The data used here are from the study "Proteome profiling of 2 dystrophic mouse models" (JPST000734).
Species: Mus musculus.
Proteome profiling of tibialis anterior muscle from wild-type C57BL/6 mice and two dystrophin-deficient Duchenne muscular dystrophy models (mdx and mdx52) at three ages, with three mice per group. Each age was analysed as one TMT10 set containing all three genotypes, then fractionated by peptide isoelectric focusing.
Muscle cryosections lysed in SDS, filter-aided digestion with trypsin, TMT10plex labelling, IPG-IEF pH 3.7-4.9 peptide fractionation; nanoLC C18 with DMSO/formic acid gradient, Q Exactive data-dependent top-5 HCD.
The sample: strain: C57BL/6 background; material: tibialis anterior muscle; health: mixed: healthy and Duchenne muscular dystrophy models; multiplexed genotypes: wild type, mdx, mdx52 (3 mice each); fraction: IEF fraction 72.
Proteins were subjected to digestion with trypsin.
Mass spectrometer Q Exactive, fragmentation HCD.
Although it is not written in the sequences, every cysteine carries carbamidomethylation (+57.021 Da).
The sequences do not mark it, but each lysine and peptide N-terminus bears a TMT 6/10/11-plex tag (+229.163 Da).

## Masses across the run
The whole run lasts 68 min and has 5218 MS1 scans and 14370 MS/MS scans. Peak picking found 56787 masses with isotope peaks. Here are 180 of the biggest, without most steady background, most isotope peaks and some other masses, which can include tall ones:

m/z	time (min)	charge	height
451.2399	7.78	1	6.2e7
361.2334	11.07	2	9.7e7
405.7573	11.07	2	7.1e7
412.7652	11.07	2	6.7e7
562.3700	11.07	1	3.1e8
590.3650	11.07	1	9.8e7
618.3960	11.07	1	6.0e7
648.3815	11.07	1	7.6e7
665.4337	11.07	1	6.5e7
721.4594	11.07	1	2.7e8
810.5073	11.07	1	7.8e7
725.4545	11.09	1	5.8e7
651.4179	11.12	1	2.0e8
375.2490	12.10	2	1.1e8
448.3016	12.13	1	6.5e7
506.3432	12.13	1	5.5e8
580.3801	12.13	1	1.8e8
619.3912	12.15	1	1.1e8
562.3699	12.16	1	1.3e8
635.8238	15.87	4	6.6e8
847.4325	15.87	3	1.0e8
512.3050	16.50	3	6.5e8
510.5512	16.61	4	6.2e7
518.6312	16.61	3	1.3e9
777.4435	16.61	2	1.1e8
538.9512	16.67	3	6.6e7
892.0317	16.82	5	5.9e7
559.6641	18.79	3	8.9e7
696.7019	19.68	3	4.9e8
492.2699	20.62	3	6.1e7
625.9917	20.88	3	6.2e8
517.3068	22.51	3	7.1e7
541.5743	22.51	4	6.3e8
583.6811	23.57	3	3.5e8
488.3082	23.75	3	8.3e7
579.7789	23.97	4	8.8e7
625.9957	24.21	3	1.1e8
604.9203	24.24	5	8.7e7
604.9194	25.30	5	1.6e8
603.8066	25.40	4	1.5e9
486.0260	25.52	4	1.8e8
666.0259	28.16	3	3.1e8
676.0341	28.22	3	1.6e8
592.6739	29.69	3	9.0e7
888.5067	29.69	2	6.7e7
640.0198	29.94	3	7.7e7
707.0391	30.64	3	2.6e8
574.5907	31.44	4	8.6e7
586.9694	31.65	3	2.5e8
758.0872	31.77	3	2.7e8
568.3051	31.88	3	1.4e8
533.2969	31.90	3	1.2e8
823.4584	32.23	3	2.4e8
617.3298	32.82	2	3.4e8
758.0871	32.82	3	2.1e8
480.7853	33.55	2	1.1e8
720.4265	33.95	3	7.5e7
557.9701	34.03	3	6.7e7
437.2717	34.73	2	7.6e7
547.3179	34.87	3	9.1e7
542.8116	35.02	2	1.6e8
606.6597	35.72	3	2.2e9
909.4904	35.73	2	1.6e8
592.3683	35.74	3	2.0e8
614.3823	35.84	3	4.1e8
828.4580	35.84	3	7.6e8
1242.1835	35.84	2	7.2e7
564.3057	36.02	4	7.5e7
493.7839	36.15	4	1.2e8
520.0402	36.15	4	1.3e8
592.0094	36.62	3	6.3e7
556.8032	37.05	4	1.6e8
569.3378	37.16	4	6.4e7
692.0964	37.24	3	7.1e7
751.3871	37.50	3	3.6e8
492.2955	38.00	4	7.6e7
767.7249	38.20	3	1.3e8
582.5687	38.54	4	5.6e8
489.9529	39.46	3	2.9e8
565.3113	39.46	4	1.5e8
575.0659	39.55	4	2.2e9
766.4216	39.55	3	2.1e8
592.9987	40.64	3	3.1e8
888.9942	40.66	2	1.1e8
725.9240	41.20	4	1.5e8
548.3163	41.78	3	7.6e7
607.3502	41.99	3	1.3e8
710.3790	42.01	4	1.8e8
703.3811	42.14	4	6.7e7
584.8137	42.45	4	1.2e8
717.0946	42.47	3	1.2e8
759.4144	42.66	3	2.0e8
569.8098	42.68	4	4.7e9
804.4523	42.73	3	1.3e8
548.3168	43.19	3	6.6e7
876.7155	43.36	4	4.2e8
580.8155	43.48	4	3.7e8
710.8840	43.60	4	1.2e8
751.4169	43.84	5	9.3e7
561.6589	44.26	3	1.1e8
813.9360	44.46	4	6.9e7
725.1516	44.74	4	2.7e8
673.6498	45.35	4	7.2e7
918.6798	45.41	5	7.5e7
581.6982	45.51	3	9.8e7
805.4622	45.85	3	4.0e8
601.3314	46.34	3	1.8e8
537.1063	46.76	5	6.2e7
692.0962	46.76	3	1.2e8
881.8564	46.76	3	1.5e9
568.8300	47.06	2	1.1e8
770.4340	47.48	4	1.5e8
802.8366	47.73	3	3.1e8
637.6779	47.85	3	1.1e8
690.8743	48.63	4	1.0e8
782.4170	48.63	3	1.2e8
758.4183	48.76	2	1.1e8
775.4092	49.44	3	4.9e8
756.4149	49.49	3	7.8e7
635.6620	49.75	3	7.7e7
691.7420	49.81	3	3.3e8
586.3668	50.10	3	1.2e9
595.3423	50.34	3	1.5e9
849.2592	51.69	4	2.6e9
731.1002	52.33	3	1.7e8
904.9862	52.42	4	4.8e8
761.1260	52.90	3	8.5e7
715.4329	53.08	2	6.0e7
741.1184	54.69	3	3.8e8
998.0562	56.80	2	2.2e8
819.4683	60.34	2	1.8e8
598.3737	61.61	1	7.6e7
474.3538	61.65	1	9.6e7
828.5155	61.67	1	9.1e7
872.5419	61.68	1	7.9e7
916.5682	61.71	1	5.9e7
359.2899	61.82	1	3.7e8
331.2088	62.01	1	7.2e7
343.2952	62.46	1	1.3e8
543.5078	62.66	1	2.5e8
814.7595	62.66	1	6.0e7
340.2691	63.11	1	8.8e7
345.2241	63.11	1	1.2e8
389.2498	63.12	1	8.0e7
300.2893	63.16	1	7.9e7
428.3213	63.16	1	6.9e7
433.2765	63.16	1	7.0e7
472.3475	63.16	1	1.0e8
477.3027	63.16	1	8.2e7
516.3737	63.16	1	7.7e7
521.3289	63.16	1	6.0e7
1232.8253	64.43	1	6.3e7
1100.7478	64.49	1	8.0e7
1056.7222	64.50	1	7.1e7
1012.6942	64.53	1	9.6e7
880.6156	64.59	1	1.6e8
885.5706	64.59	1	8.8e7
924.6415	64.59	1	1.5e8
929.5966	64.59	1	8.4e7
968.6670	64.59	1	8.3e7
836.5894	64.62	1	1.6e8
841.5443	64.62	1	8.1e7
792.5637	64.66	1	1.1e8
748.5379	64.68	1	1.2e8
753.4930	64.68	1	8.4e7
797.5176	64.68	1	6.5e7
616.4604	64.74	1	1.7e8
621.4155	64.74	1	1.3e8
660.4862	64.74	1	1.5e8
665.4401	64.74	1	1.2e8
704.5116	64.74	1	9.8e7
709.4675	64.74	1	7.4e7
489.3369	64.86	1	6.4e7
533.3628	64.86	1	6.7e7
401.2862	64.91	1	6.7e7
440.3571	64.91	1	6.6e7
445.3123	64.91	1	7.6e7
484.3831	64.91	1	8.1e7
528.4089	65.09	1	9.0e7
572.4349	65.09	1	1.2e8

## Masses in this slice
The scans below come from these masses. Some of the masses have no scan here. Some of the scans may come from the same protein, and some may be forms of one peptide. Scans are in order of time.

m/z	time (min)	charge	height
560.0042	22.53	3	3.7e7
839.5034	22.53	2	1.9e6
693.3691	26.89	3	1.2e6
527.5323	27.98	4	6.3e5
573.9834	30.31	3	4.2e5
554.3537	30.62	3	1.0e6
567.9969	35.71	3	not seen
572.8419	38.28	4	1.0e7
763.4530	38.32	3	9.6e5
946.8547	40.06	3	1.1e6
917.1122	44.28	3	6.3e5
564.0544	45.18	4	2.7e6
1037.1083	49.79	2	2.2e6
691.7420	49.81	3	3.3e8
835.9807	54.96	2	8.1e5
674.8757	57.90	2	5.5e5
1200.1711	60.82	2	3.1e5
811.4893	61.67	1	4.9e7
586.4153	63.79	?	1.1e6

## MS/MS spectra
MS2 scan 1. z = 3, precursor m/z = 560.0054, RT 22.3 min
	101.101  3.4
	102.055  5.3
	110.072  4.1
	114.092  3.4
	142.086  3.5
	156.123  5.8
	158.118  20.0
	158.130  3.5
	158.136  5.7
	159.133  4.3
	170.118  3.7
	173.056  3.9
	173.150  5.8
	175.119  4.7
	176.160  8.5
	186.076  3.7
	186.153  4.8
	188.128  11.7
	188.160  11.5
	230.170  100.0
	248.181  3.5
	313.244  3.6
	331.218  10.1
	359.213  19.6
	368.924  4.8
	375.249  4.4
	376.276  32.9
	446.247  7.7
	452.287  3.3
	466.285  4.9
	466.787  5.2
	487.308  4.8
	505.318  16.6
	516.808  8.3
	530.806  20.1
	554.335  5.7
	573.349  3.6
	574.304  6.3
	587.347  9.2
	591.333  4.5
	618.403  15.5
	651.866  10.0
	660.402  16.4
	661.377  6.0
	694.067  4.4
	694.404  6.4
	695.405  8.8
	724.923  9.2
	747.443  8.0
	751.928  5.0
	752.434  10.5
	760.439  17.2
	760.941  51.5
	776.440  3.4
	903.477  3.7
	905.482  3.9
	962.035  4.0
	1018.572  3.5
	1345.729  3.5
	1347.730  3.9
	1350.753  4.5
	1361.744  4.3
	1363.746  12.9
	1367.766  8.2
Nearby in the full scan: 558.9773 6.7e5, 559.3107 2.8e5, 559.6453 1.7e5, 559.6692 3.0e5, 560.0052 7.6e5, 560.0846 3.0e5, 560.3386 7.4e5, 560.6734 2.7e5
Putative peptide: ESQKEIEK
ID confidence: high
Matched peaks: 376.276 (y1), 505.318 (y2), 618.403 (y3), 747.443 (y4), 660.402 (y7²⁺), 359.213 (b1), 446.247 (b2), 574.304 (b3), 466.285 (b4²⁺), 530.806 (b5²⁺), 587.347 (b6²⁺), 651.866 (b7²⁺), 487.308 (y2-H2O), 331.218 (a1), 554.335 (precursor-NH3³⁺), 102.055 (Imm-E), 230.170 (tag ion), 466.787 (b4²⁺ iso1)

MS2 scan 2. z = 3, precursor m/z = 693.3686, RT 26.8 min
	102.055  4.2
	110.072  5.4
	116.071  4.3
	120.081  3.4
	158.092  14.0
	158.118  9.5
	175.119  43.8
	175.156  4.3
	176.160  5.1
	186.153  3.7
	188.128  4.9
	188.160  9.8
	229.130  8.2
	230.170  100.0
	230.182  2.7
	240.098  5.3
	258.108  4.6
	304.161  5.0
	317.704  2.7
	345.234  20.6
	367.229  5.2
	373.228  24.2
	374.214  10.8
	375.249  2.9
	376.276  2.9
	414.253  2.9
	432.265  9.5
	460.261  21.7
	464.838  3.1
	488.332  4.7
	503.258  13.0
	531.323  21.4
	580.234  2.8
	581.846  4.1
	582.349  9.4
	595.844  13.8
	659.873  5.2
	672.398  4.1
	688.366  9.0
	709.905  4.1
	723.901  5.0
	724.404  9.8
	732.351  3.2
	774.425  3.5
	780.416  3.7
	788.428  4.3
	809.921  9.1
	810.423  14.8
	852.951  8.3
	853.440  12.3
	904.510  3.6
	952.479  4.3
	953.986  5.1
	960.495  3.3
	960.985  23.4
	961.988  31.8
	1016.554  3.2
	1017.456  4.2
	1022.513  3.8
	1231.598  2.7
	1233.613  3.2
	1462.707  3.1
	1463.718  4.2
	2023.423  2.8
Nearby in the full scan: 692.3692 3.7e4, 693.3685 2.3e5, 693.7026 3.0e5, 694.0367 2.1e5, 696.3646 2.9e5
Putative peptide: E[+14.0157]SPFKEQQEEQAR
ID confidence: fairly high
Matched peaks: 175.119 (y1), 374.214 (y3), 503.258 (y4), 1017.456 (y8), 809.921 (y11²⁺), 853.440 (y12²⁺), 373.228 (b1), 460.261 (b2), 531.323 (b5²⁺), 595.844 (b6²⁺), 659.873 (b7²⁺), 723.901 (b8²⁺), 788.428 (b9²⁺), 852.951 (b10²⁺), 158.092 (y1-NH3), 229.130 (y2-NH3), 345.234 (a1), 432.265 (a2), 240.098 (int EQ-H2O), 258.108 (int EQ), 102.055 (Imm-E), 120.081 (Imm-F), 230.170 (tag ion), 810.423 (y11²⁺ iso1)

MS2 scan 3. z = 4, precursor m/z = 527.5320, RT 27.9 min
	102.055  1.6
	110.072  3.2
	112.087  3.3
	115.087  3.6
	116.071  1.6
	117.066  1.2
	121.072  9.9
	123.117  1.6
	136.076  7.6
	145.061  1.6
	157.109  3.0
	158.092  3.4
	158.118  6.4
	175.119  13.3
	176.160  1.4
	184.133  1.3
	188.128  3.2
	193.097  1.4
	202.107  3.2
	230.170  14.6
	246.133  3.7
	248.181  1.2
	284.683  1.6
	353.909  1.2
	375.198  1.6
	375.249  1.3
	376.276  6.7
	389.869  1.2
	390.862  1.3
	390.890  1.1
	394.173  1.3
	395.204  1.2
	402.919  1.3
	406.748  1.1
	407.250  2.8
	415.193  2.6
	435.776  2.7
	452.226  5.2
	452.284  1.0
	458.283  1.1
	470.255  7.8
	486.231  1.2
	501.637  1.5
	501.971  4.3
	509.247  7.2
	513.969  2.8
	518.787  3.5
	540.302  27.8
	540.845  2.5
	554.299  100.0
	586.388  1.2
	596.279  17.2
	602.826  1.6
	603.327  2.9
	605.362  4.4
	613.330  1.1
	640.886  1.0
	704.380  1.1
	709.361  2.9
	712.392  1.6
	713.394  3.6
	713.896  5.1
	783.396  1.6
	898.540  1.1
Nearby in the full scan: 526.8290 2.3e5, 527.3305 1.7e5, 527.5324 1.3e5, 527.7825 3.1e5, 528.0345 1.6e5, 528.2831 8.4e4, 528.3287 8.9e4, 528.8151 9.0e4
Putative peptide: unidentified

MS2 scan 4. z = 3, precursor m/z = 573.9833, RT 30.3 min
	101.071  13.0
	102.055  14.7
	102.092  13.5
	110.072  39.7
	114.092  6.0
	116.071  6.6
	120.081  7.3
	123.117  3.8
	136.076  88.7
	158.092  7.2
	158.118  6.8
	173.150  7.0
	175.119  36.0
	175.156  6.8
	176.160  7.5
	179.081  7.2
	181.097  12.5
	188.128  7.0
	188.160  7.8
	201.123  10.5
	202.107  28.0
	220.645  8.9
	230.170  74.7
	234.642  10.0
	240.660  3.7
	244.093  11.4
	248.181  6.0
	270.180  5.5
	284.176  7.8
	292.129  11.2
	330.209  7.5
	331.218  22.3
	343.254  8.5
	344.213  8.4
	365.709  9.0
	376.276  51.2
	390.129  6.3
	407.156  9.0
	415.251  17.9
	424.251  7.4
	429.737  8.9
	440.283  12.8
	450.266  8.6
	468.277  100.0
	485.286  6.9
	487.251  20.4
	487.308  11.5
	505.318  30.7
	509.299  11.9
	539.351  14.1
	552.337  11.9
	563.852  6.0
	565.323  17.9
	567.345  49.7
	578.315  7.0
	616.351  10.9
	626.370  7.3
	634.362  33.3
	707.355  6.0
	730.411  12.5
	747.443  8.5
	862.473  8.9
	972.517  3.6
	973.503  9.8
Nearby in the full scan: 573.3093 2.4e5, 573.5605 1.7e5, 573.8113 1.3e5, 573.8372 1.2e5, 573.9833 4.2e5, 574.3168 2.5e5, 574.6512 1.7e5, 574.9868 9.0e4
Putative peptide: THVYQDIEEK
ID confidence: high
Matched peaks: 376.276 (y1), 505.318 (y2), 634.362 (y3), 747.443 (y4), 862.473 (y5), 331.218 (b1), 468.277 (b2), 234.642 (b2²⁺), 567.345 (b3), 284.176 (b3²⁺), 730.411 (b4), 365.709 (b4²⁺), 429.737 (b5²⁺), 973.503 (b6), 487.251 (b6²⁺), 487.308 (y2-H2O), 616.351 (y3-H2O), 972.517 (y6-H2O), 450.266 (b2-H2O), 440.283 (a2), 539.351 (a3), 244.093 (int QD), 292.129 (int YQ), 407.156 (int YQD), 101.071 (Imm-Q), 102.055 (Imm-E), 110.072 (Imm-H), 136.076 (Imm-Y), 230.170 (tag ion)

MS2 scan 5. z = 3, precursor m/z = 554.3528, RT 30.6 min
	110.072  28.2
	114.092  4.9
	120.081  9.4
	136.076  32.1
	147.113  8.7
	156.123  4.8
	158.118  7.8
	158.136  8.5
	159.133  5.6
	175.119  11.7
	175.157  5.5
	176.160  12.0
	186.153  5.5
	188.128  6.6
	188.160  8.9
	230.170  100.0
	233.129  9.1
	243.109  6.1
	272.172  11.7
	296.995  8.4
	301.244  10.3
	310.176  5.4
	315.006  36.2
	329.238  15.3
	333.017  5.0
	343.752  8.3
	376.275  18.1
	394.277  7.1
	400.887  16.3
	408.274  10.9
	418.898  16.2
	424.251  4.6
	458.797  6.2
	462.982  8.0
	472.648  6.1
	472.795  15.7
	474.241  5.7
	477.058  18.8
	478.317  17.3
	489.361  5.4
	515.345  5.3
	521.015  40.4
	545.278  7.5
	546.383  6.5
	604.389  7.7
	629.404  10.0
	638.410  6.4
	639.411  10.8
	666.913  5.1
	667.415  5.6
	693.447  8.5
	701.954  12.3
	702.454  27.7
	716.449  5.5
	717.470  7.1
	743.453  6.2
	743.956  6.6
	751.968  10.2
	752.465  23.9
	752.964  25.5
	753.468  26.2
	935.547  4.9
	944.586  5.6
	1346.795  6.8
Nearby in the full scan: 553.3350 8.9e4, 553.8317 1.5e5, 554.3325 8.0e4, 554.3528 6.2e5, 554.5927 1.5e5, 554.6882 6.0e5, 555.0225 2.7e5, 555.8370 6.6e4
Putative peptide: VKEESKPR selected as M+1
ID confidence: medium
Matched peaks: 175.119 (y1), 272.172 (y2), 329.238 (b1), 343.752 (b2²⁺), 408.274 (b3²⁺), 944.586 (b4), 472.795 (b4²⁺), 301.244 (a1), 230.170 (tag ion)

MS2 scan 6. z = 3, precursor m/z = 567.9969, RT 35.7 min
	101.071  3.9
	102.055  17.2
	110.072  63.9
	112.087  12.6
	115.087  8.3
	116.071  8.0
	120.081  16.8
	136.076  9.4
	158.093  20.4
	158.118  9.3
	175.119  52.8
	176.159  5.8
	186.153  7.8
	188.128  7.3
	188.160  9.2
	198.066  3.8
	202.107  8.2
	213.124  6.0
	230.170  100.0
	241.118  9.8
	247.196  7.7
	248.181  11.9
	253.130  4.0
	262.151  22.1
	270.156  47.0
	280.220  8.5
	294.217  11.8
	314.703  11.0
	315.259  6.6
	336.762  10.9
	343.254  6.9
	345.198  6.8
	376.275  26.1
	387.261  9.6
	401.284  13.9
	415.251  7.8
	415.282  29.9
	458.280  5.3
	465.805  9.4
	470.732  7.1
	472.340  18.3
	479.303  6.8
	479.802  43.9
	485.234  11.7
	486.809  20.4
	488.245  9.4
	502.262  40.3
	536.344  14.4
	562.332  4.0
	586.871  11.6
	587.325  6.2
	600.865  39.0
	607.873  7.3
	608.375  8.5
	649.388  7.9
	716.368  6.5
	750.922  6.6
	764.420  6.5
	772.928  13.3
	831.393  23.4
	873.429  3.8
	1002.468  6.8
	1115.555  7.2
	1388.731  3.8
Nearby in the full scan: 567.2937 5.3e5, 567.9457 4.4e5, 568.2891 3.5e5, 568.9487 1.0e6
Putative peptide: KLEELEPE[+14.0157]SR
ID confidence: fairly high
Matched peaks: 175.119 (y1), 262.151 (y2), 502.262 (y4), 873.429 (y7), 1002.468 (y8), 1115.555 (y9), 294.217 (b1²⁺), 415.282 (b3²⁺), 479.802 (b4²⁺), 536.344 (b5²⁺), 600.865 (b6²⁺), 649.388 (b7²⁺), 158.093 (y1-NH3), 485.234 (y4-NH3), 102.055 (Imm-E), 112.087 (Imm-R-NH3), 230.170 (tag ion)

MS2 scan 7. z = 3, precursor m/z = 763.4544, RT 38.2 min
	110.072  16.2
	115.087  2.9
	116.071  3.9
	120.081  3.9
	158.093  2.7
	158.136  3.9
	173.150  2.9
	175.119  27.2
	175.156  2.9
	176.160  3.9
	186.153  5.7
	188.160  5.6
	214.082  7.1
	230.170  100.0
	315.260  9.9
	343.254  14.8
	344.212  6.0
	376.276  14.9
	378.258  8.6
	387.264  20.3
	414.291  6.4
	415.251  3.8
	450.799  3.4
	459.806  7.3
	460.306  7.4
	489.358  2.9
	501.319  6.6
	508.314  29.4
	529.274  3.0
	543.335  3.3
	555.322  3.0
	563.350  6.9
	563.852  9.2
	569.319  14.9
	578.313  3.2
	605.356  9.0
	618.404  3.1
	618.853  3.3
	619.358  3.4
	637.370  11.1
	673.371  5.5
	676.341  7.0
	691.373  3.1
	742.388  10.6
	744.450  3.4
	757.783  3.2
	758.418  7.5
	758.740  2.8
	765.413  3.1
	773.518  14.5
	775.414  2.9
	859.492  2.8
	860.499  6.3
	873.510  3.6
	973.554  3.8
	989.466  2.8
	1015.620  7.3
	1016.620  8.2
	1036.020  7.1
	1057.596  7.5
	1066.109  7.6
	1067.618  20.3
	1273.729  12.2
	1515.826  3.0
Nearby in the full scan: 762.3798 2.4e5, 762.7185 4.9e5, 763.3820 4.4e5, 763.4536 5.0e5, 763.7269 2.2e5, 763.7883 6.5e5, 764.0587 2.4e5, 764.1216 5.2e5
Putative peptide: IAEKDEEIEQLKR
ID confidence: high
Matched peaks: 175.119 (y1), 773.518 (y4), 387.264 (y4²⁺), 637.370 (y8²⁺), 873.510 (y10²⁺), 973.554 (y12²⁺), 343.254 (b1), 414.291 (b2), 543.335 (b3), 450.799 (b4²⁺), 1015.620 (b5), 508.314 (b5²⁺), 1515.826 (b9), 758.418 (b9²⁺), 158.093 (y1-NH3), 315.260 (a1), 757.783 (precursor-NH3³⁺), 673.371 (int AEKD), 230.170 (tag ion), 1016.620 (b5 iso1)

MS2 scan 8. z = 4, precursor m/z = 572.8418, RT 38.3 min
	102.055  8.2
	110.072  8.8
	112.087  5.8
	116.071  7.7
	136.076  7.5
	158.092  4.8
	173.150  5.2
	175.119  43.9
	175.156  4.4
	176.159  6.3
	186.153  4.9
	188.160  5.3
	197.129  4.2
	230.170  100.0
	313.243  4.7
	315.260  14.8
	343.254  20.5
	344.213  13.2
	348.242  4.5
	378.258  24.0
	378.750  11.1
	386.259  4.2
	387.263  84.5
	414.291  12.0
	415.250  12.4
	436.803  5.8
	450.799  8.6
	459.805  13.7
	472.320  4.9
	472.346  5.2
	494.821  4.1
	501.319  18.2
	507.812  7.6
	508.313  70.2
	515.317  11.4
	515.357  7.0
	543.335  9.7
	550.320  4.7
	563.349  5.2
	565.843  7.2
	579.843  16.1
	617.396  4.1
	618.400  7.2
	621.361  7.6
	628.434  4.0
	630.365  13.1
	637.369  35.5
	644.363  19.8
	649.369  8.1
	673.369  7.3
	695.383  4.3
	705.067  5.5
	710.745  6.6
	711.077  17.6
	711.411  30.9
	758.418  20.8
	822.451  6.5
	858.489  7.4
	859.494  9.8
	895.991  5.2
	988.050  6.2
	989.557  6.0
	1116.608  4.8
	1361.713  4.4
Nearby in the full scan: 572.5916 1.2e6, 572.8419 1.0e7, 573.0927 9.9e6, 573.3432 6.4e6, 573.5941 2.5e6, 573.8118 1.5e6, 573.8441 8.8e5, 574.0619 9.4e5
Same neutral mass as scan 7, in a different charge state and at about the same time. Recurring here: scan 7's b2, b3, b4²⁺, b5²⁺, b9²⁺, y1, y4²⁺ and y8²⁺.
Putative peptide: IAEKDEEIEQLKR
ID confidence: high
Matched peaks: 175.119 (y1), 387.263 (y4²⁺), 637.369 (y8²⁺), 649.369 (y12³⁺), 343.254 (b1), 414.291 (b2), 543.335 (b3), 450.799 (b4²⁺), 508.313 (b5²⁺), 758.418 (b9²⁺), 822.451 (b10²⁺), 158.092 (y1-NH3), 628.434 (y3-NH3), 378.750 (y4-NH3²⁺), 315.260 (a1), 673.369 (int AEKD), 102.055 (Imm-E), 112.087 (Imm-R-NH3), 230.170 (tag ion)

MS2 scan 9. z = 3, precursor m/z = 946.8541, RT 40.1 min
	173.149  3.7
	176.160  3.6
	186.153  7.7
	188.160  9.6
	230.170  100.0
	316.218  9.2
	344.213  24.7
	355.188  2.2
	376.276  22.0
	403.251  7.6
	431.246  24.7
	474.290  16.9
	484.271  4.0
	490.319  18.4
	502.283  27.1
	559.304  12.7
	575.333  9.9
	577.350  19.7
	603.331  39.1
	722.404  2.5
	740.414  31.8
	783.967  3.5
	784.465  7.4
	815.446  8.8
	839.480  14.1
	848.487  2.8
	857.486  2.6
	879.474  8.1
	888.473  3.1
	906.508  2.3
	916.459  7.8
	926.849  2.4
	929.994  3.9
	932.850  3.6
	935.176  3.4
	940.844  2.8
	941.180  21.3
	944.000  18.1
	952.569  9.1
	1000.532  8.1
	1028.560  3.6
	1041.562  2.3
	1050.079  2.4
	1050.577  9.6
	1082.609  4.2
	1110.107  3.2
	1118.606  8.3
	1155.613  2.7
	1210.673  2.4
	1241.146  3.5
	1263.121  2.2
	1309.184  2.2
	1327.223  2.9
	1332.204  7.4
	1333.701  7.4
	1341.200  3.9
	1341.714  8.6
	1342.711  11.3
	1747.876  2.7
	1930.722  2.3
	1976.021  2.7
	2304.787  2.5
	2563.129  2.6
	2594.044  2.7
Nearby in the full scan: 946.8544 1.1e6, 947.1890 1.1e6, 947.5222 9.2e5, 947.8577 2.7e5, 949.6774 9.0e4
Putative peptide: NSATPSELNEKQELVYSNK
ID confidence: high
Matched peaks: 376.276 (y1), 490.319 (y2), 577.350 (y3), 740.414 (y4), 839.480 (y5), 952.569 (y6), 783.967 (y9²⁺), 848.487 (y10²⁺), 1118.606 (y15²⁺), 344.213 (b1), 431.246 (b2), 502.283 (b3), 603.331 (b4), 916.459 (b7), 815.446 (b11²⁺), 879.474 (b12²⁺), 944.000 (b13²⁺), 1000.532 (b14²⁺), 1050.079 (b15²⁺), 722.404 (y4-H2O), 1110.107 (y15-NH3²⁺), 484.271 (b3-H2O), 1041.562 (b15-NH3²⁺), 316.218 (a1), 403.251 (a2), 474.290 (a3), 575.333 (a4), 940.844 (precursor-H2O³⁺), 941.180 (precursor-NH3³⁺), 230.170 (tag ion)

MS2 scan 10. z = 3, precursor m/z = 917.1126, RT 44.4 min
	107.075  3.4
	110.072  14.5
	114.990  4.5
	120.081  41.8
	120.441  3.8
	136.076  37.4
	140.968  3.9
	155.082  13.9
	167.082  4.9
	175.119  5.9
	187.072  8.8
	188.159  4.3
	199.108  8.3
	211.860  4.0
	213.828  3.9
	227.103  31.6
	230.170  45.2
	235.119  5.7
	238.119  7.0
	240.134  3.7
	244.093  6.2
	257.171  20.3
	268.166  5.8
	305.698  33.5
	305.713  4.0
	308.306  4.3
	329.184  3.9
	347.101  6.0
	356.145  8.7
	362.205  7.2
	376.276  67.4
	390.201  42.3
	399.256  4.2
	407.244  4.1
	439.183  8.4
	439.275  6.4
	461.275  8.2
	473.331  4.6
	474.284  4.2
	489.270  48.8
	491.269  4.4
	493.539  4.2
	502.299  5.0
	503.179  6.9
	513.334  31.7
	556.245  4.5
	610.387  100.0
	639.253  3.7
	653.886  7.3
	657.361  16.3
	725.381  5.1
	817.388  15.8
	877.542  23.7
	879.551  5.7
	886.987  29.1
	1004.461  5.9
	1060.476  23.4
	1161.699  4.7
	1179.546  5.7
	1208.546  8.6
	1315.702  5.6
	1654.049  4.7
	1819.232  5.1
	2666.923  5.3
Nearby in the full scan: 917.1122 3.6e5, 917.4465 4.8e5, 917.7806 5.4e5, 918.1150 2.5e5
Putative peptide: CVPACGEGFYPEEM[+15.9949]PGLPHK
ID confidence: fairly high
Matched peaks: 376.276 (y1), 513.334 (y2), 257.171 (y2²⁺), 610.387 (y3), 305.698 (y3²⁺), 877.542 (y6), 439.275 (y6²⁺), 390.201 (b1), 489.270 (b2), 657.361 (b4), 817.388 (b5), 1060.476 (b8), 362.205 (a1), 461.275 (a2), 155.082 (int PG), 187.072 (int GE), 199.108 (int PE-CO), 227.103 (int PE), 235.119 (int PH), 244.093 (int GEG), 268.166 (int VPA), 347.101 (int CGE), 356.145 (int PEE), 503.179 (int PEEM[+15.9949]), 110.072 (Imm-H), 120.081 (Imm-F), 136.076 (Imm-Y), 230.170 (tag ion)

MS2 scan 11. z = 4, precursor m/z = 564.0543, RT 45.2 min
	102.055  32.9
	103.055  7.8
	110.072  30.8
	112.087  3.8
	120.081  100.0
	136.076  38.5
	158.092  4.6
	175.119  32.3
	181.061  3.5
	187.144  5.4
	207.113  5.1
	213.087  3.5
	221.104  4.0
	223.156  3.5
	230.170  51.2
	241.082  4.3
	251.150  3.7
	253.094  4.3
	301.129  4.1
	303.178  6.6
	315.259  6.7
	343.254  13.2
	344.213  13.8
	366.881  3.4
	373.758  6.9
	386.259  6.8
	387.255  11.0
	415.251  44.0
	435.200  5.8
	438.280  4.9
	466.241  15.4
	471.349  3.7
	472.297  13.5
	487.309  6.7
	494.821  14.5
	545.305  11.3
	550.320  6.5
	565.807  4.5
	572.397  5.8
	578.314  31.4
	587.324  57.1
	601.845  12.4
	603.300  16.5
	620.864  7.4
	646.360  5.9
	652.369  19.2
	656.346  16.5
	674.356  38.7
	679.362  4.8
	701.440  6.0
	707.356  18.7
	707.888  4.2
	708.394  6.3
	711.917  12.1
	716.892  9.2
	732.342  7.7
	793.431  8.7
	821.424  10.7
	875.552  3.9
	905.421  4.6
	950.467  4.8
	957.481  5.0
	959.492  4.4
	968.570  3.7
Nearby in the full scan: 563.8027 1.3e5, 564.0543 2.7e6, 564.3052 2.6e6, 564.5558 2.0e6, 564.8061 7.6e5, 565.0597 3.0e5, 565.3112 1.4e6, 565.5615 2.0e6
Putative peptide: LEDSFETLKEHYQR
ID confidence: high
Matched peaks: 175.119 (y1), 303.178 (y2), 466.241 (y3), 603.300 (y4), 732.342 (y5), 545.305 (y6²⁺), 601.845 (y7²⁺), 652.369 (y8²⁺), 716.892 (y9²⁺), 343.254 (b1), 472.297 (b2), 587.324 (b3), 674.356 (b4), 821.424 (b5), 950.467 (b6), 158.092 (y1-NH3), 707.888 (y9-H2O²⁺), 656.346 (b4-H2O), 315.259 (a1), 646.360 (a4), 793.431 (a5), 301.129 (int HY), 471.349 (int LK), 487.309 (int KE), 572.397 (int TLK), 701.440 (int ETLK), 102.055 (Imm-E), 110.072 (Imm-H), 112.087 (Imm-R-NH3), 120.081 (Imm-F), 136.076 (Imm-Y), 230.170 (tag ion), 708.394 (y9-H2O²⁺ iso1)

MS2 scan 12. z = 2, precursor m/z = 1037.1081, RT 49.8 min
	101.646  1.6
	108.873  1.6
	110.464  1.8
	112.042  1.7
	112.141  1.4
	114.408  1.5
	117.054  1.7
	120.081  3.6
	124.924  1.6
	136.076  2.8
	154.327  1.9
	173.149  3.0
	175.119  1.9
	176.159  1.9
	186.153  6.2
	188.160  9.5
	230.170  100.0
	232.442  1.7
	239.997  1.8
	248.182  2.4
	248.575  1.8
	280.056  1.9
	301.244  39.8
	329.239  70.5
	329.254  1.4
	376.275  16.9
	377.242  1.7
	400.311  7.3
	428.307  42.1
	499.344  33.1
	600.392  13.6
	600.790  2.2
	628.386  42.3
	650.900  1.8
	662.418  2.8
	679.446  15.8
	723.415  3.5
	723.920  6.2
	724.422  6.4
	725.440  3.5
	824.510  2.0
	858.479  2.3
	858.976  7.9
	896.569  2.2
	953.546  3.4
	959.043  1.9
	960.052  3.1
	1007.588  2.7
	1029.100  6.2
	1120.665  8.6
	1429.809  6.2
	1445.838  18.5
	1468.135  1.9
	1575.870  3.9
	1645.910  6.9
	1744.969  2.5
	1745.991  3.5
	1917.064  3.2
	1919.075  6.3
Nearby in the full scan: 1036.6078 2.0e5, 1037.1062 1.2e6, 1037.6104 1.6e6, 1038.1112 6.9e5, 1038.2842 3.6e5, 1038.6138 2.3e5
Putative peptide: VVAEPVELAQEFRK
ID confidence: high
Matched peaks: 376.275 (y1), 679.446 (y3), 1007.588 (y6), 1120.665 (y7), 1445.838 (y10), 723.415 (y10²⁺), 1645.910 (y12), 1744.969 (y13), 329.239 (b1), 428.307 (b2), 499.344 (b3), 628.386 (b4), 725.440 (b5), 824.510 (b6), 953.546 (b7), 662.418 (y3-NH3), 301.244 (a1), 400.311 (a2), 600.392 (a4), 120.081 (Imm-F), 230.170 (tag ion)

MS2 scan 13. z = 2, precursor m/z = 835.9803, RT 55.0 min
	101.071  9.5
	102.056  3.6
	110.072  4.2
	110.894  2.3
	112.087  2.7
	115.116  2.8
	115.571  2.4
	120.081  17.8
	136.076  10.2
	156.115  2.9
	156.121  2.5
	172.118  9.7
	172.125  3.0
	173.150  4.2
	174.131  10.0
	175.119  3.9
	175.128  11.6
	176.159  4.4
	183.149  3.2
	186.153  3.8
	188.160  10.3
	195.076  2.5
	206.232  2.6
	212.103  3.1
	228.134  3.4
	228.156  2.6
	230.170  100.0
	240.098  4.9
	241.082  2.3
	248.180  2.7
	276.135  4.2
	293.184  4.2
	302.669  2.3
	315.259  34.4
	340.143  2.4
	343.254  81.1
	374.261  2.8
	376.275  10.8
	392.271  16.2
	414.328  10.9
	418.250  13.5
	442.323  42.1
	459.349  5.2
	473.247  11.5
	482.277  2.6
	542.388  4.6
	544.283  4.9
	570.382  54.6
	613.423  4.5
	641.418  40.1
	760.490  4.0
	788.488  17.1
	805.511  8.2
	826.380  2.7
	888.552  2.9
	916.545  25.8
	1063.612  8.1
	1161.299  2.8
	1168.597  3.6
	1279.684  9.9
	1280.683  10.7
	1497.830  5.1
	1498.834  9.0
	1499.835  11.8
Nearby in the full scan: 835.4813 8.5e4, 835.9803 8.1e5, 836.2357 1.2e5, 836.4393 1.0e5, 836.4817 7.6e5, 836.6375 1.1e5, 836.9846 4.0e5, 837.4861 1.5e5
Putative peptide: LVQAFQYTDK
ID confidence: medium
Matched peaks: 376.275 (y1), 343.254 (b1), 442.323 (b2), 570.382 (b3), 641.418 (b4), 788.488 (b5), 916.545 (b6), 315.259 (a1), 414.328 (a2), 542.388 (a3), 613.423 (a4), 760.490 (a5), 888.552 (a6), 228.134 (int VQ), 276.135 (int FQ), 101.071 (Imm-Q), 120.081 (Imm-F), 136.076 (Imm-Y), 230.170 (tag ion)

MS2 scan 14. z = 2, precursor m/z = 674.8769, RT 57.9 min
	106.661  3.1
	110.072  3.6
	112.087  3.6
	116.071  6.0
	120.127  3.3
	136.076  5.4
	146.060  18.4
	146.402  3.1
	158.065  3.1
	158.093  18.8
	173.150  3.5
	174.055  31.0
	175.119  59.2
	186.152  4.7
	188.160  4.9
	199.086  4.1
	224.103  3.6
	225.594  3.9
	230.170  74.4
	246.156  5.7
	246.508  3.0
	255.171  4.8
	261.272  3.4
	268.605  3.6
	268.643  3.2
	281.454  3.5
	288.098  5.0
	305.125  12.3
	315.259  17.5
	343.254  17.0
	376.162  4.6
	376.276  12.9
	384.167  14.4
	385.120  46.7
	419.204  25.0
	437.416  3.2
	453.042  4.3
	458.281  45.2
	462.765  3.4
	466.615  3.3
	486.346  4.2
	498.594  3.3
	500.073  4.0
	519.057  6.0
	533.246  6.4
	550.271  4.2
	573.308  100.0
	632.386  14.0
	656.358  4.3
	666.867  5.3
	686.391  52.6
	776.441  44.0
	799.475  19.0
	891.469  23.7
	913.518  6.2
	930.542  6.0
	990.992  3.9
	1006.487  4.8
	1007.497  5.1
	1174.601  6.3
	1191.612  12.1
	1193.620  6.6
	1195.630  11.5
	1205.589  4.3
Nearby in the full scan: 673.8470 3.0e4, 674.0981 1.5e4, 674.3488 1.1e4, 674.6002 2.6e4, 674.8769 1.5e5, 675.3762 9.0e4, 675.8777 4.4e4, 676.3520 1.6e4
Putative peptide: LDDLINW[+3.9949]AR
ID confidence: fairly high
Matched peaks: 175.119 (y1), 246.156 (y2), 550.271 (y4), 776.441 (y6), 891.469 (y7), 1006.487 (y8), 343.254 (b1), 458.281 (b2), 573.308 (b3), 686.391 (b4), 799.475 (b5), 913.518 (b6), 158.093 (y1-NH3), 419.204 (y3-NH3), 533.246 (y4-NH3), 315.259 (a1), 305.125 (int NW[+3.9949]), 376.162 (int NW[+3.9949]A), 112.087 (Imm-R-NH3), 230.170 (tag ion), 1007.497 (y8 iso1)

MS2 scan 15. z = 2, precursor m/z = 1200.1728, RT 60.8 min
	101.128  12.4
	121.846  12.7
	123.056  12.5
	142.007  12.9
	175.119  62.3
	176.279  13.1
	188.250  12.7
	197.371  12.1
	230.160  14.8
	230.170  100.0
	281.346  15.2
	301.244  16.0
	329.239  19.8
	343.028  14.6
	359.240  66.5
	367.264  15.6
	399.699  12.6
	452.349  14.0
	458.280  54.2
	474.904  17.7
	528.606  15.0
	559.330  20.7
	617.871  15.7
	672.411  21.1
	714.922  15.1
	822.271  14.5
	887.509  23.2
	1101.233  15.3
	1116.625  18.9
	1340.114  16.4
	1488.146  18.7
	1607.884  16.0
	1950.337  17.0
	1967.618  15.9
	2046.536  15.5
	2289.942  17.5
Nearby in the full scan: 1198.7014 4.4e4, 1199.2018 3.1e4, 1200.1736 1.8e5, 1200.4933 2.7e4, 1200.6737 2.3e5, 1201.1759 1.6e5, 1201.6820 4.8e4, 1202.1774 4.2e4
Putative peptide: VETLSQVEVILQQSAADIAR
ID confidence: fairly high
Matched peaks: 175.119 (y1), 359.240 (y3), 329.239 (b1), 458.280 (b2), 559.330 (b3), 672.411 (b4), 887.509 (b6), 301.244 (a1), 230.170 (tag ion)

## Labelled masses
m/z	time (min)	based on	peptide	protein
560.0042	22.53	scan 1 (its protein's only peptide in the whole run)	ESQKEIEK	Ccdc127 (rests on one peptide)
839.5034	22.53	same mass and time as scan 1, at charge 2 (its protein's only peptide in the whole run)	ESQKEIEK	Ccdc127 (rests on one peptide)
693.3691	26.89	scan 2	E[+14.0157]SPFKEQQEEQAR	Lamb1
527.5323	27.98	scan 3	unassigned	-
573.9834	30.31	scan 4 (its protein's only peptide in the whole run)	THVYQDIEEK	Zc3h12c (rests on one peptide)
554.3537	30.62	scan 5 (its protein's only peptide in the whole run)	VKEESKPR selected as M+1 (uncertain)	Bcas1, if the peptide is right (rests on one peptide)
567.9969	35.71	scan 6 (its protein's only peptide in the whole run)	KLEELEPE[+14.0157]SR	Mrpl54 (rests on one peptide)
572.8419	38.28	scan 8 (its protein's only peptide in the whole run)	IAEKDEEIEQLKR	Myh3 (rests on one peptide)
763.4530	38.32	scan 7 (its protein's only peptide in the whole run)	IAEKDEEIEQLKR	Myh3 (rests on one peptide)
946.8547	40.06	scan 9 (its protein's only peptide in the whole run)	NSATPSELNEKQELVYSNK	Optn (rests on one peptide)
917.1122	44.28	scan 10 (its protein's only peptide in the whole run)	CVPACGEGFYPEEM[+15.9949]PGLPHK	Pcsk6 (rests on one peptide)
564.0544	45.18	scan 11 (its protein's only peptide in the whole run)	LEDSFETLKEHYQR	Tmcc1 (rests on one peptide)
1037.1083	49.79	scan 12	VVAEPVELAQEFRK	Ndufs3
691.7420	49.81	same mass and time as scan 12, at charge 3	VVAEPVELAQEFRK	Ndufs3
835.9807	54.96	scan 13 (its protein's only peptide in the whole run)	LVQAFQYTDK (uncertain)	Prdx4, if the peptide is right (rests on one peptide)
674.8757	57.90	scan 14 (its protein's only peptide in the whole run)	LDDLINW[+3.9949]AR	Ndufs7 (rests on one peptide)
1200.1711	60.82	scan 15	VETLSQVEVILQQSAADIAR	Lamb1
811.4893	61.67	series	probably an ethoxylated polymer, in a series with steps of C2H4O	-
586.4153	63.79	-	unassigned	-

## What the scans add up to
- Scans 2 and 15: 2 peptides of Laminin subunit beta-1 (Lamb1, P02469). These scans cover residues 1364-1376 and 1551-1570 of its 1786 residues.